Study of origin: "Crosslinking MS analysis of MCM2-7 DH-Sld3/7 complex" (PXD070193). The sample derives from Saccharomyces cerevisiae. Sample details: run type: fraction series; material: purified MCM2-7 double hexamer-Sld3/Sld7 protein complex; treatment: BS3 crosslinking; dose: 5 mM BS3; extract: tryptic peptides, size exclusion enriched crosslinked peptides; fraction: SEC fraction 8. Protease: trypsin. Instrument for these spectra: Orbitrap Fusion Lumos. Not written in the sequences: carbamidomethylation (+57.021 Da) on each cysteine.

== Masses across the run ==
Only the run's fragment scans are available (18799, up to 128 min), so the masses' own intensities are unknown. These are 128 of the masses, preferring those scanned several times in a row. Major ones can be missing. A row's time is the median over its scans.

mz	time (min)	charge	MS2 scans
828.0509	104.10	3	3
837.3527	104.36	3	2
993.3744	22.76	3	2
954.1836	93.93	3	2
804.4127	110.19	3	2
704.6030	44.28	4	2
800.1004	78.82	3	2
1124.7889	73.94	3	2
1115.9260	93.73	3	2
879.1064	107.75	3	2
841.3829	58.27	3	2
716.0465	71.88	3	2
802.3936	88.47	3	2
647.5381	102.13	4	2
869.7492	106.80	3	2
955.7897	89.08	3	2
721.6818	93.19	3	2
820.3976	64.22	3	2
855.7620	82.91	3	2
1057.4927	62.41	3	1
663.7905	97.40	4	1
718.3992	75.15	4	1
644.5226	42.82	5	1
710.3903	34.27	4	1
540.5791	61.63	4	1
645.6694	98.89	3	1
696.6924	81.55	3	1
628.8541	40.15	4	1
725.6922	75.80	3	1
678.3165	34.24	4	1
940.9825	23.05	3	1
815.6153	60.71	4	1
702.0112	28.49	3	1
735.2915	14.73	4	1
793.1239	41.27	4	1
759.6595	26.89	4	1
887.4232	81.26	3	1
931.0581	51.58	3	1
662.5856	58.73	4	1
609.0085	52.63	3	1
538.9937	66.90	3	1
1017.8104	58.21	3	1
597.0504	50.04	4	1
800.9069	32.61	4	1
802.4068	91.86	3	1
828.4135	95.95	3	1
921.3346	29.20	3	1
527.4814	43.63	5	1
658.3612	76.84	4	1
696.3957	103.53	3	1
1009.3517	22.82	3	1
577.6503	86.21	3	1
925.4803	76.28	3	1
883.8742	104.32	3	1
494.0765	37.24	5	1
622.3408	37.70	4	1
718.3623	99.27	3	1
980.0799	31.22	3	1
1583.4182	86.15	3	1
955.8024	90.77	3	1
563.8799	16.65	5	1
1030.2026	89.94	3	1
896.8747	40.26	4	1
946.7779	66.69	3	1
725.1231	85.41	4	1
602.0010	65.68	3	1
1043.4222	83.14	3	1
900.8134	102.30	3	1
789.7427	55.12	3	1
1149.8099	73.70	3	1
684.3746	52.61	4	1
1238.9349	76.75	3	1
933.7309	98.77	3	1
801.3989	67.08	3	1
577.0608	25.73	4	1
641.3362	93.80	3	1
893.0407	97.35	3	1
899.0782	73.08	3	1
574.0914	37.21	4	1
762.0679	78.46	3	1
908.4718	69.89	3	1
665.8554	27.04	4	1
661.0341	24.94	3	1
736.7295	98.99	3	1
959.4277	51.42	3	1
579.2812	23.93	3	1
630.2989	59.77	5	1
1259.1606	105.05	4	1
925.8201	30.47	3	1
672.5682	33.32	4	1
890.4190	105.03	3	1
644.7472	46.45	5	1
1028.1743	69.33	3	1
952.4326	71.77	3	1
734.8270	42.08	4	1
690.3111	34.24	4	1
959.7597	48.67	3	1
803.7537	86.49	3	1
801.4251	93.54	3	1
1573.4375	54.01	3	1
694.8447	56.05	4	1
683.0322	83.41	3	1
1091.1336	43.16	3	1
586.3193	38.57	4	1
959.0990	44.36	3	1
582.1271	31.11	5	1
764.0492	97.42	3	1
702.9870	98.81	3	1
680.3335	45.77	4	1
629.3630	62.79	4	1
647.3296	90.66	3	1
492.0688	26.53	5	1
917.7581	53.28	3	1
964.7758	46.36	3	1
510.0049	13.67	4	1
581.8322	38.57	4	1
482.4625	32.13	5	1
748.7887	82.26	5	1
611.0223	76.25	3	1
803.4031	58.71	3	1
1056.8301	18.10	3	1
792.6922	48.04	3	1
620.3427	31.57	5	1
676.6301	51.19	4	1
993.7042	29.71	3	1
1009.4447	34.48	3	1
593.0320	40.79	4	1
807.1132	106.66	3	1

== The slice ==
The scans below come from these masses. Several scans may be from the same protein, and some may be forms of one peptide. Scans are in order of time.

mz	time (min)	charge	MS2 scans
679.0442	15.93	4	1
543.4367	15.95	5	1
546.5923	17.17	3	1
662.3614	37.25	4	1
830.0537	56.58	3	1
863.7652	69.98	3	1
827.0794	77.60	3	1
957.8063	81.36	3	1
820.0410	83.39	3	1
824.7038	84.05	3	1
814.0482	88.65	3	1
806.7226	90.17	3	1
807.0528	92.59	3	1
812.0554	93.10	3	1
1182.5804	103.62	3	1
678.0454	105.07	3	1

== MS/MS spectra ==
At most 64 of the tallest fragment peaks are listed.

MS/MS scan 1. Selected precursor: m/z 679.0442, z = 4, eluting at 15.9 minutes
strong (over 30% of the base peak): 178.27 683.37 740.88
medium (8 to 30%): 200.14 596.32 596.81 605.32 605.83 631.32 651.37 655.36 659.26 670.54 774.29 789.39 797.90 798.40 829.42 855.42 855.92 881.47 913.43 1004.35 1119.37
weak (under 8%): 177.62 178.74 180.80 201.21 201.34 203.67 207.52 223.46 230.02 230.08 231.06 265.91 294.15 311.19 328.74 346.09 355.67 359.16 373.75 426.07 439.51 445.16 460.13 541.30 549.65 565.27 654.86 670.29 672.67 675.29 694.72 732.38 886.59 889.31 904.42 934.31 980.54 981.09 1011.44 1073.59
Peaks accounted for: 294.15 y(2); 631.32 y(5); 881.47 y(7); 980.54 y(8); 541.30 y(9)++; 605.32 y(10)++; 654.86 y(11)++; 683.37 y(12)++; 740.88 y(13)++; 797.90 y(14)++; 855.42 y(15)++; 200.14 b(2); 659.26 b(6); 774.29 b(7); 889.31 b(8); 445.16 b(8)++; 1004.35 b(9); 1119.37 b(10); 596.32 y(10)-H2O++; 596.81 y(10)-NH3++; 651.37 y(12)-CH4SO++; 789.39 y(14)-NH3++; 904.42 y(16)-NH3++; 694.72 b(13)-NH3++; 230.08 internal DN; 231.06 internal DD; 346.09 internal DDD; 359.16 internal KDD; 460.13 internal DDND; 605.83 y(10)++ iso1; 798.40 y(14)++ iso1; 855.92 y(15)++ iso1
Top candidate: AKDDNDDDDDNDGVQTVHITHVM[Oxidation]K (prob. 99%)

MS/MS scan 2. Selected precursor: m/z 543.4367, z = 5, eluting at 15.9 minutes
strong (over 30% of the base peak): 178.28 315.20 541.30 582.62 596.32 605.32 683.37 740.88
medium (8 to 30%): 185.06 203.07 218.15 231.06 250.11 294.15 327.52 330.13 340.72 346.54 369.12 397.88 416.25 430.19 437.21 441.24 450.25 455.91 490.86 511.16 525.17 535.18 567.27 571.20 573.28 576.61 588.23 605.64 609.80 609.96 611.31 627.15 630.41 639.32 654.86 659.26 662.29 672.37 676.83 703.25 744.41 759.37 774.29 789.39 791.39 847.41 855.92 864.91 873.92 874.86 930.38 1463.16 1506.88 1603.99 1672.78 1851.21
The same neutral mass as scan 1, in a different charge state and at about the same time. Shared peaks include that scan's b(6), b(7), y(2), y(9)++, y(10)++, y(11)++, y(12)++ and y(13)++.
Peaks accounted for: 294.15 y(2); 744.41 y(6); 441.24 y(7)++; 327.52 y(8)+++; 541.30 y(9)++; 605.32 y(10)++; 654.86 y(11)++; 683.37 y(12)++; 455.91 y(12)+++; 740.88 y(13)++; 430.19 b(4); 659.26 b(6); 330.13 b(6)++; 774.29 b(7); 596.32 y(10)-H2O++; 789.39 y(14)-NH3++
Top candidate: AKDDNDDDDDNDGVQTVHITHVM[Oxidation]K (prob. 99%)

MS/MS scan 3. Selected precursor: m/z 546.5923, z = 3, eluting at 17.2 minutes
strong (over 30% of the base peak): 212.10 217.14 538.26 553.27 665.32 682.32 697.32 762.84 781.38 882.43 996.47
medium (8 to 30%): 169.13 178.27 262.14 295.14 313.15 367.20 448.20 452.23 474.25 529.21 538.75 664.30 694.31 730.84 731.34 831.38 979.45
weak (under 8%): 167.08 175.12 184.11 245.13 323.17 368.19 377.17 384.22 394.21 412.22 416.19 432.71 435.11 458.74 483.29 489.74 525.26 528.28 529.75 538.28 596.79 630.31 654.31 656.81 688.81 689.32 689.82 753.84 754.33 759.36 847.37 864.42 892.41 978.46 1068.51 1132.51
Peaks accounted for: 262.14 y(2); 377.17 y(3); 448.20 y(4); 694.31 y(6); 697.32 y(12)++; 762.84 y(13)++; 245.13 b(2); 831.38 b(7); 416.19 b(7)++; 630.31 y(6)-CH4SO; 665.32 y(12)-CH4SO++; 730.84 y(13)-CH4SO++; 753.84 y(13)-H2O++; 754.33 y(13)-NH3++; 217.14 a(2); 525.26 precursor-CH4SO+++; 731.34 y(13)-CH4SO++ iso1
Top candidate: IMSDRNNLM[Oxidation]VADDK (prob. 99%)

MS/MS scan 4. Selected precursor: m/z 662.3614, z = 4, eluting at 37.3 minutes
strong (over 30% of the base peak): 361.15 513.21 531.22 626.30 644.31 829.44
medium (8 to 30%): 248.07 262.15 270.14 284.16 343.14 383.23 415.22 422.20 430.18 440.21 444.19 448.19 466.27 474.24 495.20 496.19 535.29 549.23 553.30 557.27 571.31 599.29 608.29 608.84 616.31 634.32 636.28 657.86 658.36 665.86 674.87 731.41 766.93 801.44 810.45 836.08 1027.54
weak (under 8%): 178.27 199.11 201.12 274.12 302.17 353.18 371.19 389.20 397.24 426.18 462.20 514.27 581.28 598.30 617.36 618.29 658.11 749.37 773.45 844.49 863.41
Peaks accounted for: none made
Top candidate: no peptide assigned

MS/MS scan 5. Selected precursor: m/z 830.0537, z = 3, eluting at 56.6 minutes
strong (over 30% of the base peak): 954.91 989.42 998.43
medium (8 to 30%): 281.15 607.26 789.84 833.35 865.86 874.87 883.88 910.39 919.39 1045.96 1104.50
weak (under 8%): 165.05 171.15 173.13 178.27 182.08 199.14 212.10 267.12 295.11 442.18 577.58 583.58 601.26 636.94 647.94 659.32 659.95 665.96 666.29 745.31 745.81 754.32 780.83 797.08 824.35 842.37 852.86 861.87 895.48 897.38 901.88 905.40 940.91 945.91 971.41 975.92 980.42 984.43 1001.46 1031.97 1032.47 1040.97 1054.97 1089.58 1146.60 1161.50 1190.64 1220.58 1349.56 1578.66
Peaks accounted for: 182.08 y(1); 281.15 y(2); 295.11 b(2); 442.18 b(3); 1001.46 b(8); 1161.50 b(9); 1349.56 b(11); 754.32 b(13)++; 1578.66 b(14); 789.84 b(14)++; 833.35 b(15)++; 883.88 b(16)++; 919.39 b(17)++; 954.91 b(18)++; 998.43 b(19)++; 1054.97 b(20)++; 1104.50 b(21)++; 745.31 b(13)-H2O++; 780.83 b(14)-H2O++; 824.35 b(15)-H2O++; 874.87 b(16)-H2O++; 910.39 b(17)-H2O++; 945.91 b(18)-H2O++; 989.42 b(19)-H2O++; 1045.96 b(20)-H2O++; 267.12 a(2); 171.15 internal VV-CO; 199.14 internal VV; 745.81 b(13)-H2O++ iso1
Top candidate: MYFLTAHHCGMGTASTAASIVVY (prob. 99%)

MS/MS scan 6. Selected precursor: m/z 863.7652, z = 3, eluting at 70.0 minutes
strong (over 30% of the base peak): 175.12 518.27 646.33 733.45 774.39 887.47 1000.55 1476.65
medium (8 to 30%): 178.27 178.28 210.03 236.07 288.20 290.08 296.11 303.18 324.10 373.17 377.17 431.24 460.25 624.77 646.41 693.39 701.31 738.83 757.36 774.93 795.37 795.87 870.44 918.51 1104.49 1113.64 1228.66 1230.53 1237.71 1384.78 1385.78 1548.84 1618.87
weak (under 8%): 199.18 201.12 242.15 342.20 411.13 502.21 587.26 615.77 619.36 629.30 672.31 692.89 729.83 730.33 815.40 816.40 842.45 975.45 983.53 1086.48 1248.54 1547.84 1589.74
Peaks accounted for: none made
Top candidate: no peptide assigned

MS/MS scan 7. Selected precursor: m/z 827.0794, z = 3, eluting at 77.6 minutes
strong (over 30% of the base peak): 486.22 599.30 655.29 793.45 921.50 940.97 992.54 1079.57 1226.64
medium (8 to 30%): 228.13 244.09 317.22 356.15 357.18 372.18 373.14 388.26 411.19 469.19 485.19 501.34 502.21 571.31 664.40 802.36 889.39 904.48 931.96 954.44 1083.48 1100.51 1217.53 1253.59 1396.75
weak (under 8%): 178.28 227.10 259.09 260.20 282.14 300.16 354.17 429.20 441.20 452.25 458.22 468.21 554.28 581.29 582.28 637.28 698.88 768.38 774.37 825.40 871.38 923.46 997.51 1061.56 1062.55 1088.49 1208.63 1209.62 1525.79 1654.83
Peaks accounted for: 260.20 y(2); 317.22 y(3); 388.26 y(4); 501.34 y(5); 664.40 y(6); 793.45 y(7); 921.50 y(8); 992.54 y(9); 1079.57 y(10); 1226.64 y(11); 1396.75 y(12); 698.88 y(12)++; 1525.79 y(13); 1654.83 y(14); 940.97 y(16)++; 997.51 y(17)++; 228.13 b(2); 357.18 b(3); 486.22 b(4); 599.30 b(5); 825.40 b(7); 954.44 b(8); 1083.48 b(9); 1253.59 b(10); 904.48 y(8)-NH3; 452.25 y(8)-H2O++; 1061.56 y(10)-H2O; 1062.55 y(10)-NH3; 1208.63 y(11)-H2O; 1209.62 y(11)-NH3; 931.96 y(16)-H2O++; 468.21 b(4)-H2O; 469.19 b(4)-NH3; 581.29 b(5)-H2O; 582.28 b(5)-NH3; 458.22 a(4); 571.31 a(5); 227.10 internal PE; 244.09 internal NE; 259.09 internal EE; 282.14 internal EK[Acetyl]-H2O; 300.16 internal EK[Acetyl]; 354.17 internal EEL-H2O; 356.15 internal PEE; 372.18 internal EEL; 373.14 internal NEE; 411.19 internal EEK[Acetyl]-H2O; 429.20 internal EEK[Acetyl]; 485.19 internal PEEE; 655.29 internal PEEEK[Acetyl]; 802.36 internal PEEEK[Acetyl]F
Top candidate: INEELPEEEK[Acetyl]FSAQEYLAGLK (prob. 90%)

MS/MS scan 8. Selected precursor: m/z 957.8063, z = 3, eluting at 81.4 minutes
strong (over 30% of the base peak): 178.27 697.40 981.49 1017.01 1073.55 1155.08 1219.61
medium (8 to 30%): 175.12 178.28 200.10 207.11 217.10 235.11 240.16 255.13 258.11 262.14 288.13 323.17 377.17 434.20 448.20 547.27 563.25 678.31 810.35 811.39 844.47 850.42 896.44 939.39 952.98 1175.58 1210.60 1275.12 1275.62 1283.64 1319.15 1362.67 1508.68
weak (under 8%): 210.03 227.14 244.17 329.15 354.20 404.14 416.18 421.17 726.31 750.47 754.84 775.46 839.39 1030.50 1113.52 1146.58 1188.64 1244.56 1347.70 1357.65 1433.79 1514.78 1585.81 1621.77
Compared with scan 3, the neutral mass is about 1233.64 Da heavier. Recurring here: that scan's y(2), y(3) and y(4).
Peaks accounted for: 262.14 y(2); 377.17 y(3); 448.20 y(4); 547.27 y(5); 678.31 y(6); 1175.58 y(10); 1508.68 y(13); 754.84 y(13)++; 1621.77 y(14); 811.39 y(14)++; 896.44 y(15)++; 952.98 y(16)++; 981.49 y(17)++; 1017.01 y(18)++; 1073.55 y(19)++; 1155.08 y(20)++; 1219.61 y(21)++; 1283.64 y(22)++; 1319.15 y(23)++; 1362.67 y(24)++; 235.11 b(2); 434.20 b(4); 563.25 b(5); 726.31 b(6); 839.39 b(7); 1146.58 y(20)-NH3++; 1210.60 y(21)-H2O++; 1275.12 y(22)-NH3++; 217.10 b(2)-H2O; 288.13 b(3)-H2O; 207.11 a(2); 200.10 internal AQ; 258.11 internal QE; 329.15 internal AQE; 416.18 internal SAQE; 421.17 internal QEY; 1275.62 y(22)-NH3++ iso1
Top candidate: FSAQEYLAGLK[Acetyl]IMSDRNNLMVADDK (prob. 90%)

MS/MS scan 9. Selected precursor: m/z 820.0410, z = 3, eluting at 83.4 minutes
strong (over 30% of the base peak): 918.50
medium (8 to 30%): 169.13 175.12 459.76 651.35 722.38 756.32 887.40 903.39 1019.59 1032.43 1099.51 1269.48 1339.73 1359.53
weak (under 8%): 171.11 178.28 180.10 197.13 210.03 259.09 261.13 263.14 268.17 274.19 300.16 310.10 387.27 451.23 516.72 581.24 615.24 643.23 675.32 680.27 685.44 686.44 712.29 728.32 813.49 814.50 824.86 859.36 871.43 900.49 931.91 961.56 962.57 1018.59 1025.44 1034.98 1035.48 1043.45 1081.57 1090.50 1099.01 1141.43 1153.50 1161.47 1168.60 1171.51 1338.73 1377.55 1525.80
Peaks accounted for: 175.12 y(1); 451.23 y(3); 651.35 y(5); 722.38 y(6); 918.50 y(8); 459.76 y(8)++; 1081.57 y(9); 1168.60 y(10); 261.13 b(2); 643.23 b(5); 756.32 b(6); 903.39 b(7); 1032.43 b(8); 1161.47 b(9); 1377.55 b(11); 900.49 y(8)-H2O; 197.13 b(2)-CH4SO; 1359.53 b(11)-H2O; 615.24 a(5); 728.32 a(6); 171.11 internal VA; 259.09 internal EE; 268.17 internal PVA
Top candidate: LM[Oxidation]QTEIFEEESYPVASLFER, carrying an aluminium ion in place of three protons (+23.958 Da) at an undetermined site (prob. 90%)

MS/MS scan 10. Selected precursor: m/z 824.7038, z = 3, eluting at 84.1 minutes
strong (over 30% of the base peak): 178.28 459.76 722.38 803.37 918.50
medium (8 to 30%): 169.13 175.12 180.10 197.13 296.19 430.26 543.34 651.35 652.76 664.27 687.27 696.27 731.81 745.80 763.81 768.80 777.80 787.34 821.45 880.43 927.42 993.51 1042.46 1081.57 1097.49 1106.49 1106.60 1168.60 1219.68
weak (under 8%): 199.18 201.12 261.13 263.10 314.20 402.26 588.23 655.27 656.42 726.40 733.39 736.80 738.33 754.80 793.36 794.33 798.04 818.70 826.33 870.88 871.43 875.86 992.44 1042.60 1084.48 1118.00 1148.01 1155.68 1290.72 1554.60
Compared with scan 9, this peptide measures about 13.99 Da heavier. The peaks in common include that scan's b(2), y(1), y(5), y(6), y(8), y(8)++, y(9) and y(10).
Peaks accounted for: 175.12 y(1); 651.35 y(5); 722.38 y(6); 821.45 y(7); 918.50 y(8); 459.76 y(8)++; 1081.57 y(9); 1168.60 y(10); 870.88 y(14)++; 927.42 y(15)++; 1042.46 y(17)++; 1106.49 y(18)++; 261.13 b(2); 1554.60 b(12); 1097.49 y(18)-H2O++; 197.13 b(2)-CH4SO; 803.37 precursor-CH4SO+++; 818.70 precursor-H2O+++
Top candidate: LM[Oxidation]QTEIFEEESYPVASLFER + a calcium ion in place of two protons (+37.947 Da) (site open) (prob. 90%)

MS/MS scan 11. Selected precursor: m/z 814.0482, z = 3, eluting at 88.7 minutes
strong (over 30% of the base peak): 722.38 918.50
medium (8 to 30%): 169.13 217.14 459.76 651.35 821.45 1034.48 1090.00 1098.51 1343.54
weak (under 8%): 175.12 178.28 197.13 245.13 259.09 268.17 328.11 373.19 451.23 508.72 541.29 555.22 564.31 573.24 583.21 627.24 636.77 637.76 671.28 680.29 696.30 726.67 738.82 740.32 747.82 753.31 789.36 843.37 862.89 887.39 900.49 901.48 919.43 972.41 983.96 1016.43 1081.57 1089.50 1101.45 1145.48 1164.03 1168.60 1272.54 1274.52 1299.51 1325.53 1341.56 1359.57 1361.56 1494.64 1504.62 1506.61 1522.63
Against scan 9, the neutral mass is about 17.98 Da lighter. The peaks in common include scan 9's y(1), y(3), y(5), y(6), y(8), y(8)++, y(9) and y(10). Shifted by that mass: scan 9's b(11) to 1359.57.
Peaks accounted for: 175.12 y(1); 451.23 y(3); 564.31 y(4); 651.35 y(5); 722.38 y(6); 821.45 y(7); 918.50 y(8); 459.76 y(8)++; 1081.57 y(9); 541.29 y(9)++; 1168.60 y(10); 789.36 y(13)++; 862.89 y(14)++; 919.43 y(15)++; 983.96 y(16)++; 1034.48 y(17)++; 1098.51 y(18)++; 1164.03 y(19)++; 245.13 b(2); 373.19 b(3); 1272.54 b(10); 1359.57 b(11); 1522.63 b(12); 900.49 y(8)-H2O; 901.48 y(8)-NH3; 1089.50 y(18)-H2O++; 1090.00 y(18)-NH3++; 1341.56 b(11)-H2O; 1504.62 b(12)-H2O; 217.14 a(2); 1494.64 a(12); 169.13 internal PV-CO; 197.13 internal PV; 259.09 internal EE; 268.17 internal PVA
Top candidate: LMQTEIFEEESYPVASLFER and a sodium ion in place of a proton (+21.982 Da), position not fixed by the fragments (prob. 90%)

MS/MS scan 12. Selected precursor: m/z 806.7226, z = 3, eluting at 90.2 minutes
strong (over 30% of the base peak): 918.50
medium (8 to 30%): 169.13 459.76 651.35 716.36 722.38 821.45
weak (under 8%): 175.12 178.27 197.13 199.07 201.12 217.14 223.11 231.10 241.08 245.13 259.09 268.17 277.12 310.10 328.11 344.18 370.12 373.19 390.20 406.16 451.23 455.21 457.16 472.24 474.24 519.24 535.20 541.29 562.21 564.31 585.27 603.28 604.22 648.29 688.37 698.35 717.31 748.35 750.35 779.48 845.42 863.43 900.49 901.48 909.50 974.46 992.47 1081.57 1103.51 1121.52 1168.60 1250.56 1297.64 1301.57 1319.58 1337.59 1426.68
Against scan 11, this peptide measures about 21.98 Da lighter. Recurring here: scan 11's y(5), y(6), y(7), y(8), y(8)++, y(9), y(9)++ and y(10). Shifted by that mass: that scan's b(10) to 1250.56, b(11) to 1337.59.
Peaks accounted for: 175.12 y(1); 451.23 y(3); 564.31 y(4); 651.35 y(5); 722.38 y(6); 821.45 y(7); 918.50 y(8); 459.76 y(8)++; 1081.57 y(9); 541.29 y(9)++; 1168.60 y(10); 1297.64 y(11); 1426.68 y(12); 245.13 b(2); 373.19 b(3); 474.24 b(4); 603.28 b(5); 716.36 b(6); 863.43 b(7); 992.47 b(8); 1121.52 b(9); 1250.56 b(10); 1337.59 b(11); 900.49 y(8)-H2O; 901.48 y(8)-NH3; 585.27 b(5)-H2O; 698.35 b(6)-H2O; 845.42 b(7)-H2O; 974.46 b(8)-H2O; 1103.51 b(9)-H2O; 1319.58 b(11)-H2O; 217.14 a(2); 688.37 a(6); 169.13 internal PV-CO; 197.13 internal PV; 201.12 internal SL; 231.10 internal TE; 241.08 internal EE-H2O; 259.09 internal EE; 268.17 internal PVA; 277.12 internal FE; 344.18 internal TEI; 390.20 internal EIF; 406.16 internal FEE; 472.24 internal QTEI; 519.24 internal EIFE; 535.20 internal FEEE
Top candidate: LMQTEIFEEESYPVASLFER (prob. 99%)

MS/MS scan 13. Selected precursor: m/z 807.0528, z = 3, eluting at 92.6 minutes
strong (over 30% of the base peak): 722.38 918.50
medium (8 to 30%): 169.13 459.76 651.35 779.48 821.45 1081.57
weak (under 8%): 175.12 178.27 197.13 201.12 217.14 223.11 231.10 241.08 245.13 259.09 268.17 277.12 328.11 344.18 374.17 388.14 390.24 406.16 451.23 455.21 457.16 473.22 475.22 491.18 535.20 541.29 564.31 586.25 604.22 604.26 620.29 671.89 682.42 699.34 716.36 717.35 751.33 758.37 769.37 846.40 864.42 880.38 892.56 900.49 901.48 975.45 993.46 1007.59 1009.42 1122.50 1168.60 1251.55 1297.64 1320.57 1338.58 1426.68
Compared with scan 12, the neutral mass is about 0.99 Da heavier. Shared peaks include scan 12's y(7), y(8), y(8)++, y(9), y(9)++, y(10), y(11) and y(12). Shifted by that mass: scan 12's b(3) to 374.17, b(4) to 475.22, b(5) to 604.26, b(6) to 717.35, b(7) to 864.42.
Peaks accounted for: 175.12 y(1); 451.23 y(3); 564.31 y(4); 651.35 y(5); 722.38 y(6); 821.45 y(7); 918.50 y(8); 459.76 y(8)++; 1081.57 y(9); 541.29 y(9)++; 1168.60 y(10); 1297.64 y(11); 1426.68 y(12); 245.13 b(2); 374.17 b(3); 475.22 b(4); 604.26 b(5); 717.35 b(6); 864.42 b(7); 993.46 b(8); 1122.50 b(9); 1251.55 b(10); 1338.58 b(11); 900.49 y(8)-H2O; 901.48 y(8)-NH3; 586.25 b(5)-H2O; 699.34 b(6)-H2O; 846.40 b(7)-H2O; 975.45 b(8)-H2O; 1320.57 b(11)-H2O; 217.14 a(2); 169.13 internal PV-CO; 197.13 internal PV; 201.12 internal SL; 231.10 internal Q[Deamidated]T; 241.08 internal EE-H2O; 259.09 internal EE; 268.17 internal PVA; 277.12 internal FE; 344.18 internal TEI; 388.14 internal EEE; 406.16 internal FEE; 473.22 internal Q[Deamidated]TEI; 491.18 internal MQ[Deamidated]TE; 535.20 internal FEEE
Top candidate: LMQ[Deamidated]TEIFEEESYPVASLFER (prob. 99%)

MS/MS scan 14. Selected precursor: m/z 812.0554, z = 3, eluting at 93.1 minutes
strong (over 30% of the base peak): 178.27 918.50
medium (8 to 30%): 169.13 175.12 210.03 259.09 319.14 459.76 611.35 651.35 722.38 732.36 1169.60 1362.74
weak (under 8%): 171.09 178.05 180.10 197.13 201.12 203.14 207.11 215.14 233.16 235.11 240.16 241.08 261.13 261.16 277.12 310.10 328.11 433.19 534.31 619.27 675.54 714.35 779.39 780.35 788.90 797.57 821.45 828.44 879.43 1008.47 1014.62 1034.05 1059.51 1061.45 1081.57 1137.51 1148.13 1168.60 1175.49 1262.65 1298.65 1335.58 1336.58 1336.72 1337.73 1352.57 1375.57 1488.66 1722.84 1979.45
Against scan 12, the neutral mass is about 16.00 Da heavier. Shared peaks include scan 12's y(1), y(5), y(6), y(7), y(8), y(8)++, y(9) and y(10). Shifted by that mass: scan 12's b(2) to 261.13, b(5) to 619.27, b(6) to 732.36, b(7) to 879.43, b(8) to 1008.47.
Peaks accounted for: 175.12 y(1); 651.35 y(5); 722.38 y(6); 821.45 y(7); 918.50 y(8); 459.76 y(8)++; 1081.57 y(9); 1168.60 y(10); 261.13 b(2); 619.27 b(5); 732.36 b(6); 879.43 b(7); 1008.47 b(8); 1137.51 b(9); 197.13 b(2)-CH4SO; 714.35 b(6)-H2O; 1335.58 b(11)-H2O; 201.12 internal SL; 233.16 internal IF-CO; 241.08 internal EE-H2O; 259.09 internal EE; 261.16 internal IF; 277.12 internal FE; 1169.60 y(10) iso1; 1336.58 b(11)-H2O iso1
Top candidate: LM[Oxidation]QTEIFEEESYPVASLFER (prob. 99%)

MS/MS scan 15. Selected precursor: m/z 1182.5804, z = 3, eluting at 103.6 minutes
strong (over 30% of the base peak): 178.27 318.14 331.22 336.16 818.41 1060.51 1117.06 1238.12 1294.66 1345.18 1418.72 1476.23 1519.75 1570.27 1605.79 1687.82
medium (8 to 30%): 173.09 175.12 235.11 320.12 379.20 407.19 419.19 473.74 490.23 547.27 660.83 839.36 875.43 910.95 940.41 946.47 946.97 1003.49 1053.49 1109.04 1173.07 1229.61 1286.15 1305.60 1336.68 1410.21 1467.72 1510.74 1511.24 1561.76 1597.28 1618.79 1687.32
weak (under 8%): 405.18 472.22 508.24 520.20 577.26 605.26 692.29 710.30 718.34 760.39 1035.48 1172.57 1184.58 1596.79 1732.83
Peaks accounted for: 175.12 y(1); 331.22 y(2); 760.39 y(6); 946.47 y(7); 473.74 y(7)++; 547.27 y(8)++; 660.83 y(10)++; 1467.72 y(11); 818.41 y(13)++; 875.43 y(14)++; 910.95 y(15)++; 1003.49 y(17)++; 1060.51 y(18)++; 1117.06 y(19)++; 1238.12 y(21)++; 1294.66 y(22)++; 1345.18 y(23)++; 1418.72 y(24)++; 1476.23 y(25)++; 1519.75 y(26)++; 1570.27 y(27)++; 1605.79 y(28)++; 1687.32 y(29)++; 173.09 b(2); 336.16 b(3); 407.19 b(4); 508.24 b(5); 710.30 b(7); 1184.58 b(11); 1618.79 y(13)-NH3; 1732.83 y(14)-NH3; 1172.57 y(20)-H2O++; 1173.07 y(20)-NH3++; 1229.61 y(21)-NH3++; 1286.15 y(22)-NH3++; 1336.68 y(23)-NH3++; 1410.21 y(24)-NH3++; 1510.74 y(26)-H2O++; 1511.24 y(26)-NH3++; 1561.76 y(27)-NH3++; 1596.79 y(28)-H2O++; 1597.28 y(28)-NH3++; 318.14 b(3)-H2O; 490.23 b(5)-H2O; 577.26 b(6)-H2O; 692.29 b(7)-H2O; 839.36 b(8)-H2O; 940.41 b(9)-H2O; 1053.49 b(10)-H2O; 379.20 a(4); 235.11 internal YA; 1687.82 y(29)++ iso1
Top candidate: ATYATSDFTLLELNNAANPAFNLFWAGWDRR (prob. 99%)

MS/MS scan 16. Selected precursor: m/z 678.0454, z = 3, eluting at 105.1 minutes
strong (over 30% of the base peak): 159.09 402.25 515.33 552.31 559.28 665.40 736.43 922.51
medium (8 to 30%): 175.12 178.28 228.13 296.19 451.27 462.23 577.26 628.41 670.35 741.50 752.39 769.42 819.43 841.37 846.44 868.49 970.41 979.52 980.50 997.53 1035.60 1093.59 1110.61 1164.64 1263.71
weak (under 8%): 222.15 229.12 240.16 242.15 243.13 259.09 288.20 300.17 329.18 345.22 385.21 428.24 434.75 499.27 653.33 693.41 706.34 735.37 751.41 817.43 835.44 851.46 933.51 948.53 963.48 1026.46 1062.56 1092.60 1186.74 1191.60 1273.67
Peaks accounted for: 175.12 y(1); 288.20 y(2); 451.27 y(3); 552.31 y(4); 665.40 y(5); 736.43 y(6); 922.51 y(7); 1035.60 y(8); 1164.64 y(9); 1263.71 y(10); 228.13 b(2); 329.18 b(3); 670.35 b(6); 769.42 b(7); 868.49 b(8); 997.53 b(9); 1110.61 b(10); 653.33 b(6)-NH3; 751.41 b(7)-H2O; 752.39 b(7)-NH3; 851.46 b(8)-NH3; 979.52 b(9)-H2O; 980.50 b(9)-NH3; 1092.60 b(10)-H2O; 1093.59 b(10)-NH3; 229.12 internal VE; 243.13 internal EL; 300.17 internal LW; 159.09 Imm-W
Top candidate: LNTLNNVVELWALTYLR (prob. 99%)

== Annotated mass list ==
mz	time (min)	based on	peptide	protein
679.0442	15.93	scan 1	AKDDNDDDDDNDGVQTVHITHVM[Oxidation]K	ORC1
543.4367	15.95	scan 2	AKDDNDDDDDNDGVQTVHITHVM[Oxidation]K	ORC1
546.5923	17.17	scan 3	IMSDRNNLM[Oxidation]VADDK	MCM3
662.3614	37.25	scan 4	unknown	-
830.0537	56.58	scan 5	MYFLTAHHCGMGTASTAASIVVY	Protease 1 (P15636) of Achromobacter lyticus, a contaminant
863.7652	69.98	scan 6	unknown	-
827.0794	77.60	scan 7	INEELPEEEK[Acetyl]FSAQEYLAGLK	MCM3
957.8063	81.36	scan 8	FSAQEYLAGLK[Acetyl]IMSDRNNLMVADDK	MCM3
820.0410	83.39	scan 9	LM[Oxidation]QTEIFEEESYPVASLFER and an aluminium ion in place of three protons (+23.958 Da), position not fixed by the fragments	MCM3
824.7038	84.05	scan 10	LM[Oxidation]QTEIFEEESYPVASLFER + a calcium ion in place of two protons (+37.947 Da) (site open)	MCM3
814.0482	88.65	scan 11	LMQTEIFEEESYPVASLFER + a sodium ion in place of a proton (+21.982 Da) (site open)	MCM3
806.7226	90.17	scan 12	LMQTEIFEEESYPVASLFER	MCM3
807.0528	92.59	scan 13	LMQ[Deamidated]TEIFEEESYPVASLFER	MCM3
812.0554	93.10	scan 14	LM[Oxidation]QTEIFEEESYPVASLFER	MCM3
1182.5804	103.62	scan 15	ATYATSDFTLLELNNAANPAFNLFWAGWDRR	Protease 1 (P15636) of Achromobacter lyticus, a contaminant
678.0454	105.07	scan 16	LNTLNNVVELWALTYLR	ORC1

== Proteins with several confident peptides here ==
- Scans 1, 2 and 16: 2 peptides of Origin recognition complex subunit 1 (ORC1, P54784). These scans cover residues 76-92 and 757-780 of its 914 residues.
- Scans 3, 7, 8, 9, 10, 11, 12, 13 and 14: 4 peptides of DNA replication licensing factor MCM3 (MCM3, P24279). These scans cover residues 913-967 of its 971 residues.
- Scans 5 and 15: 2 peptides of Protease 1 (P15636, Achromobacter lyticus), a common contaminant. These scans cover residues 255-277 and 312-342 of its 653 residues.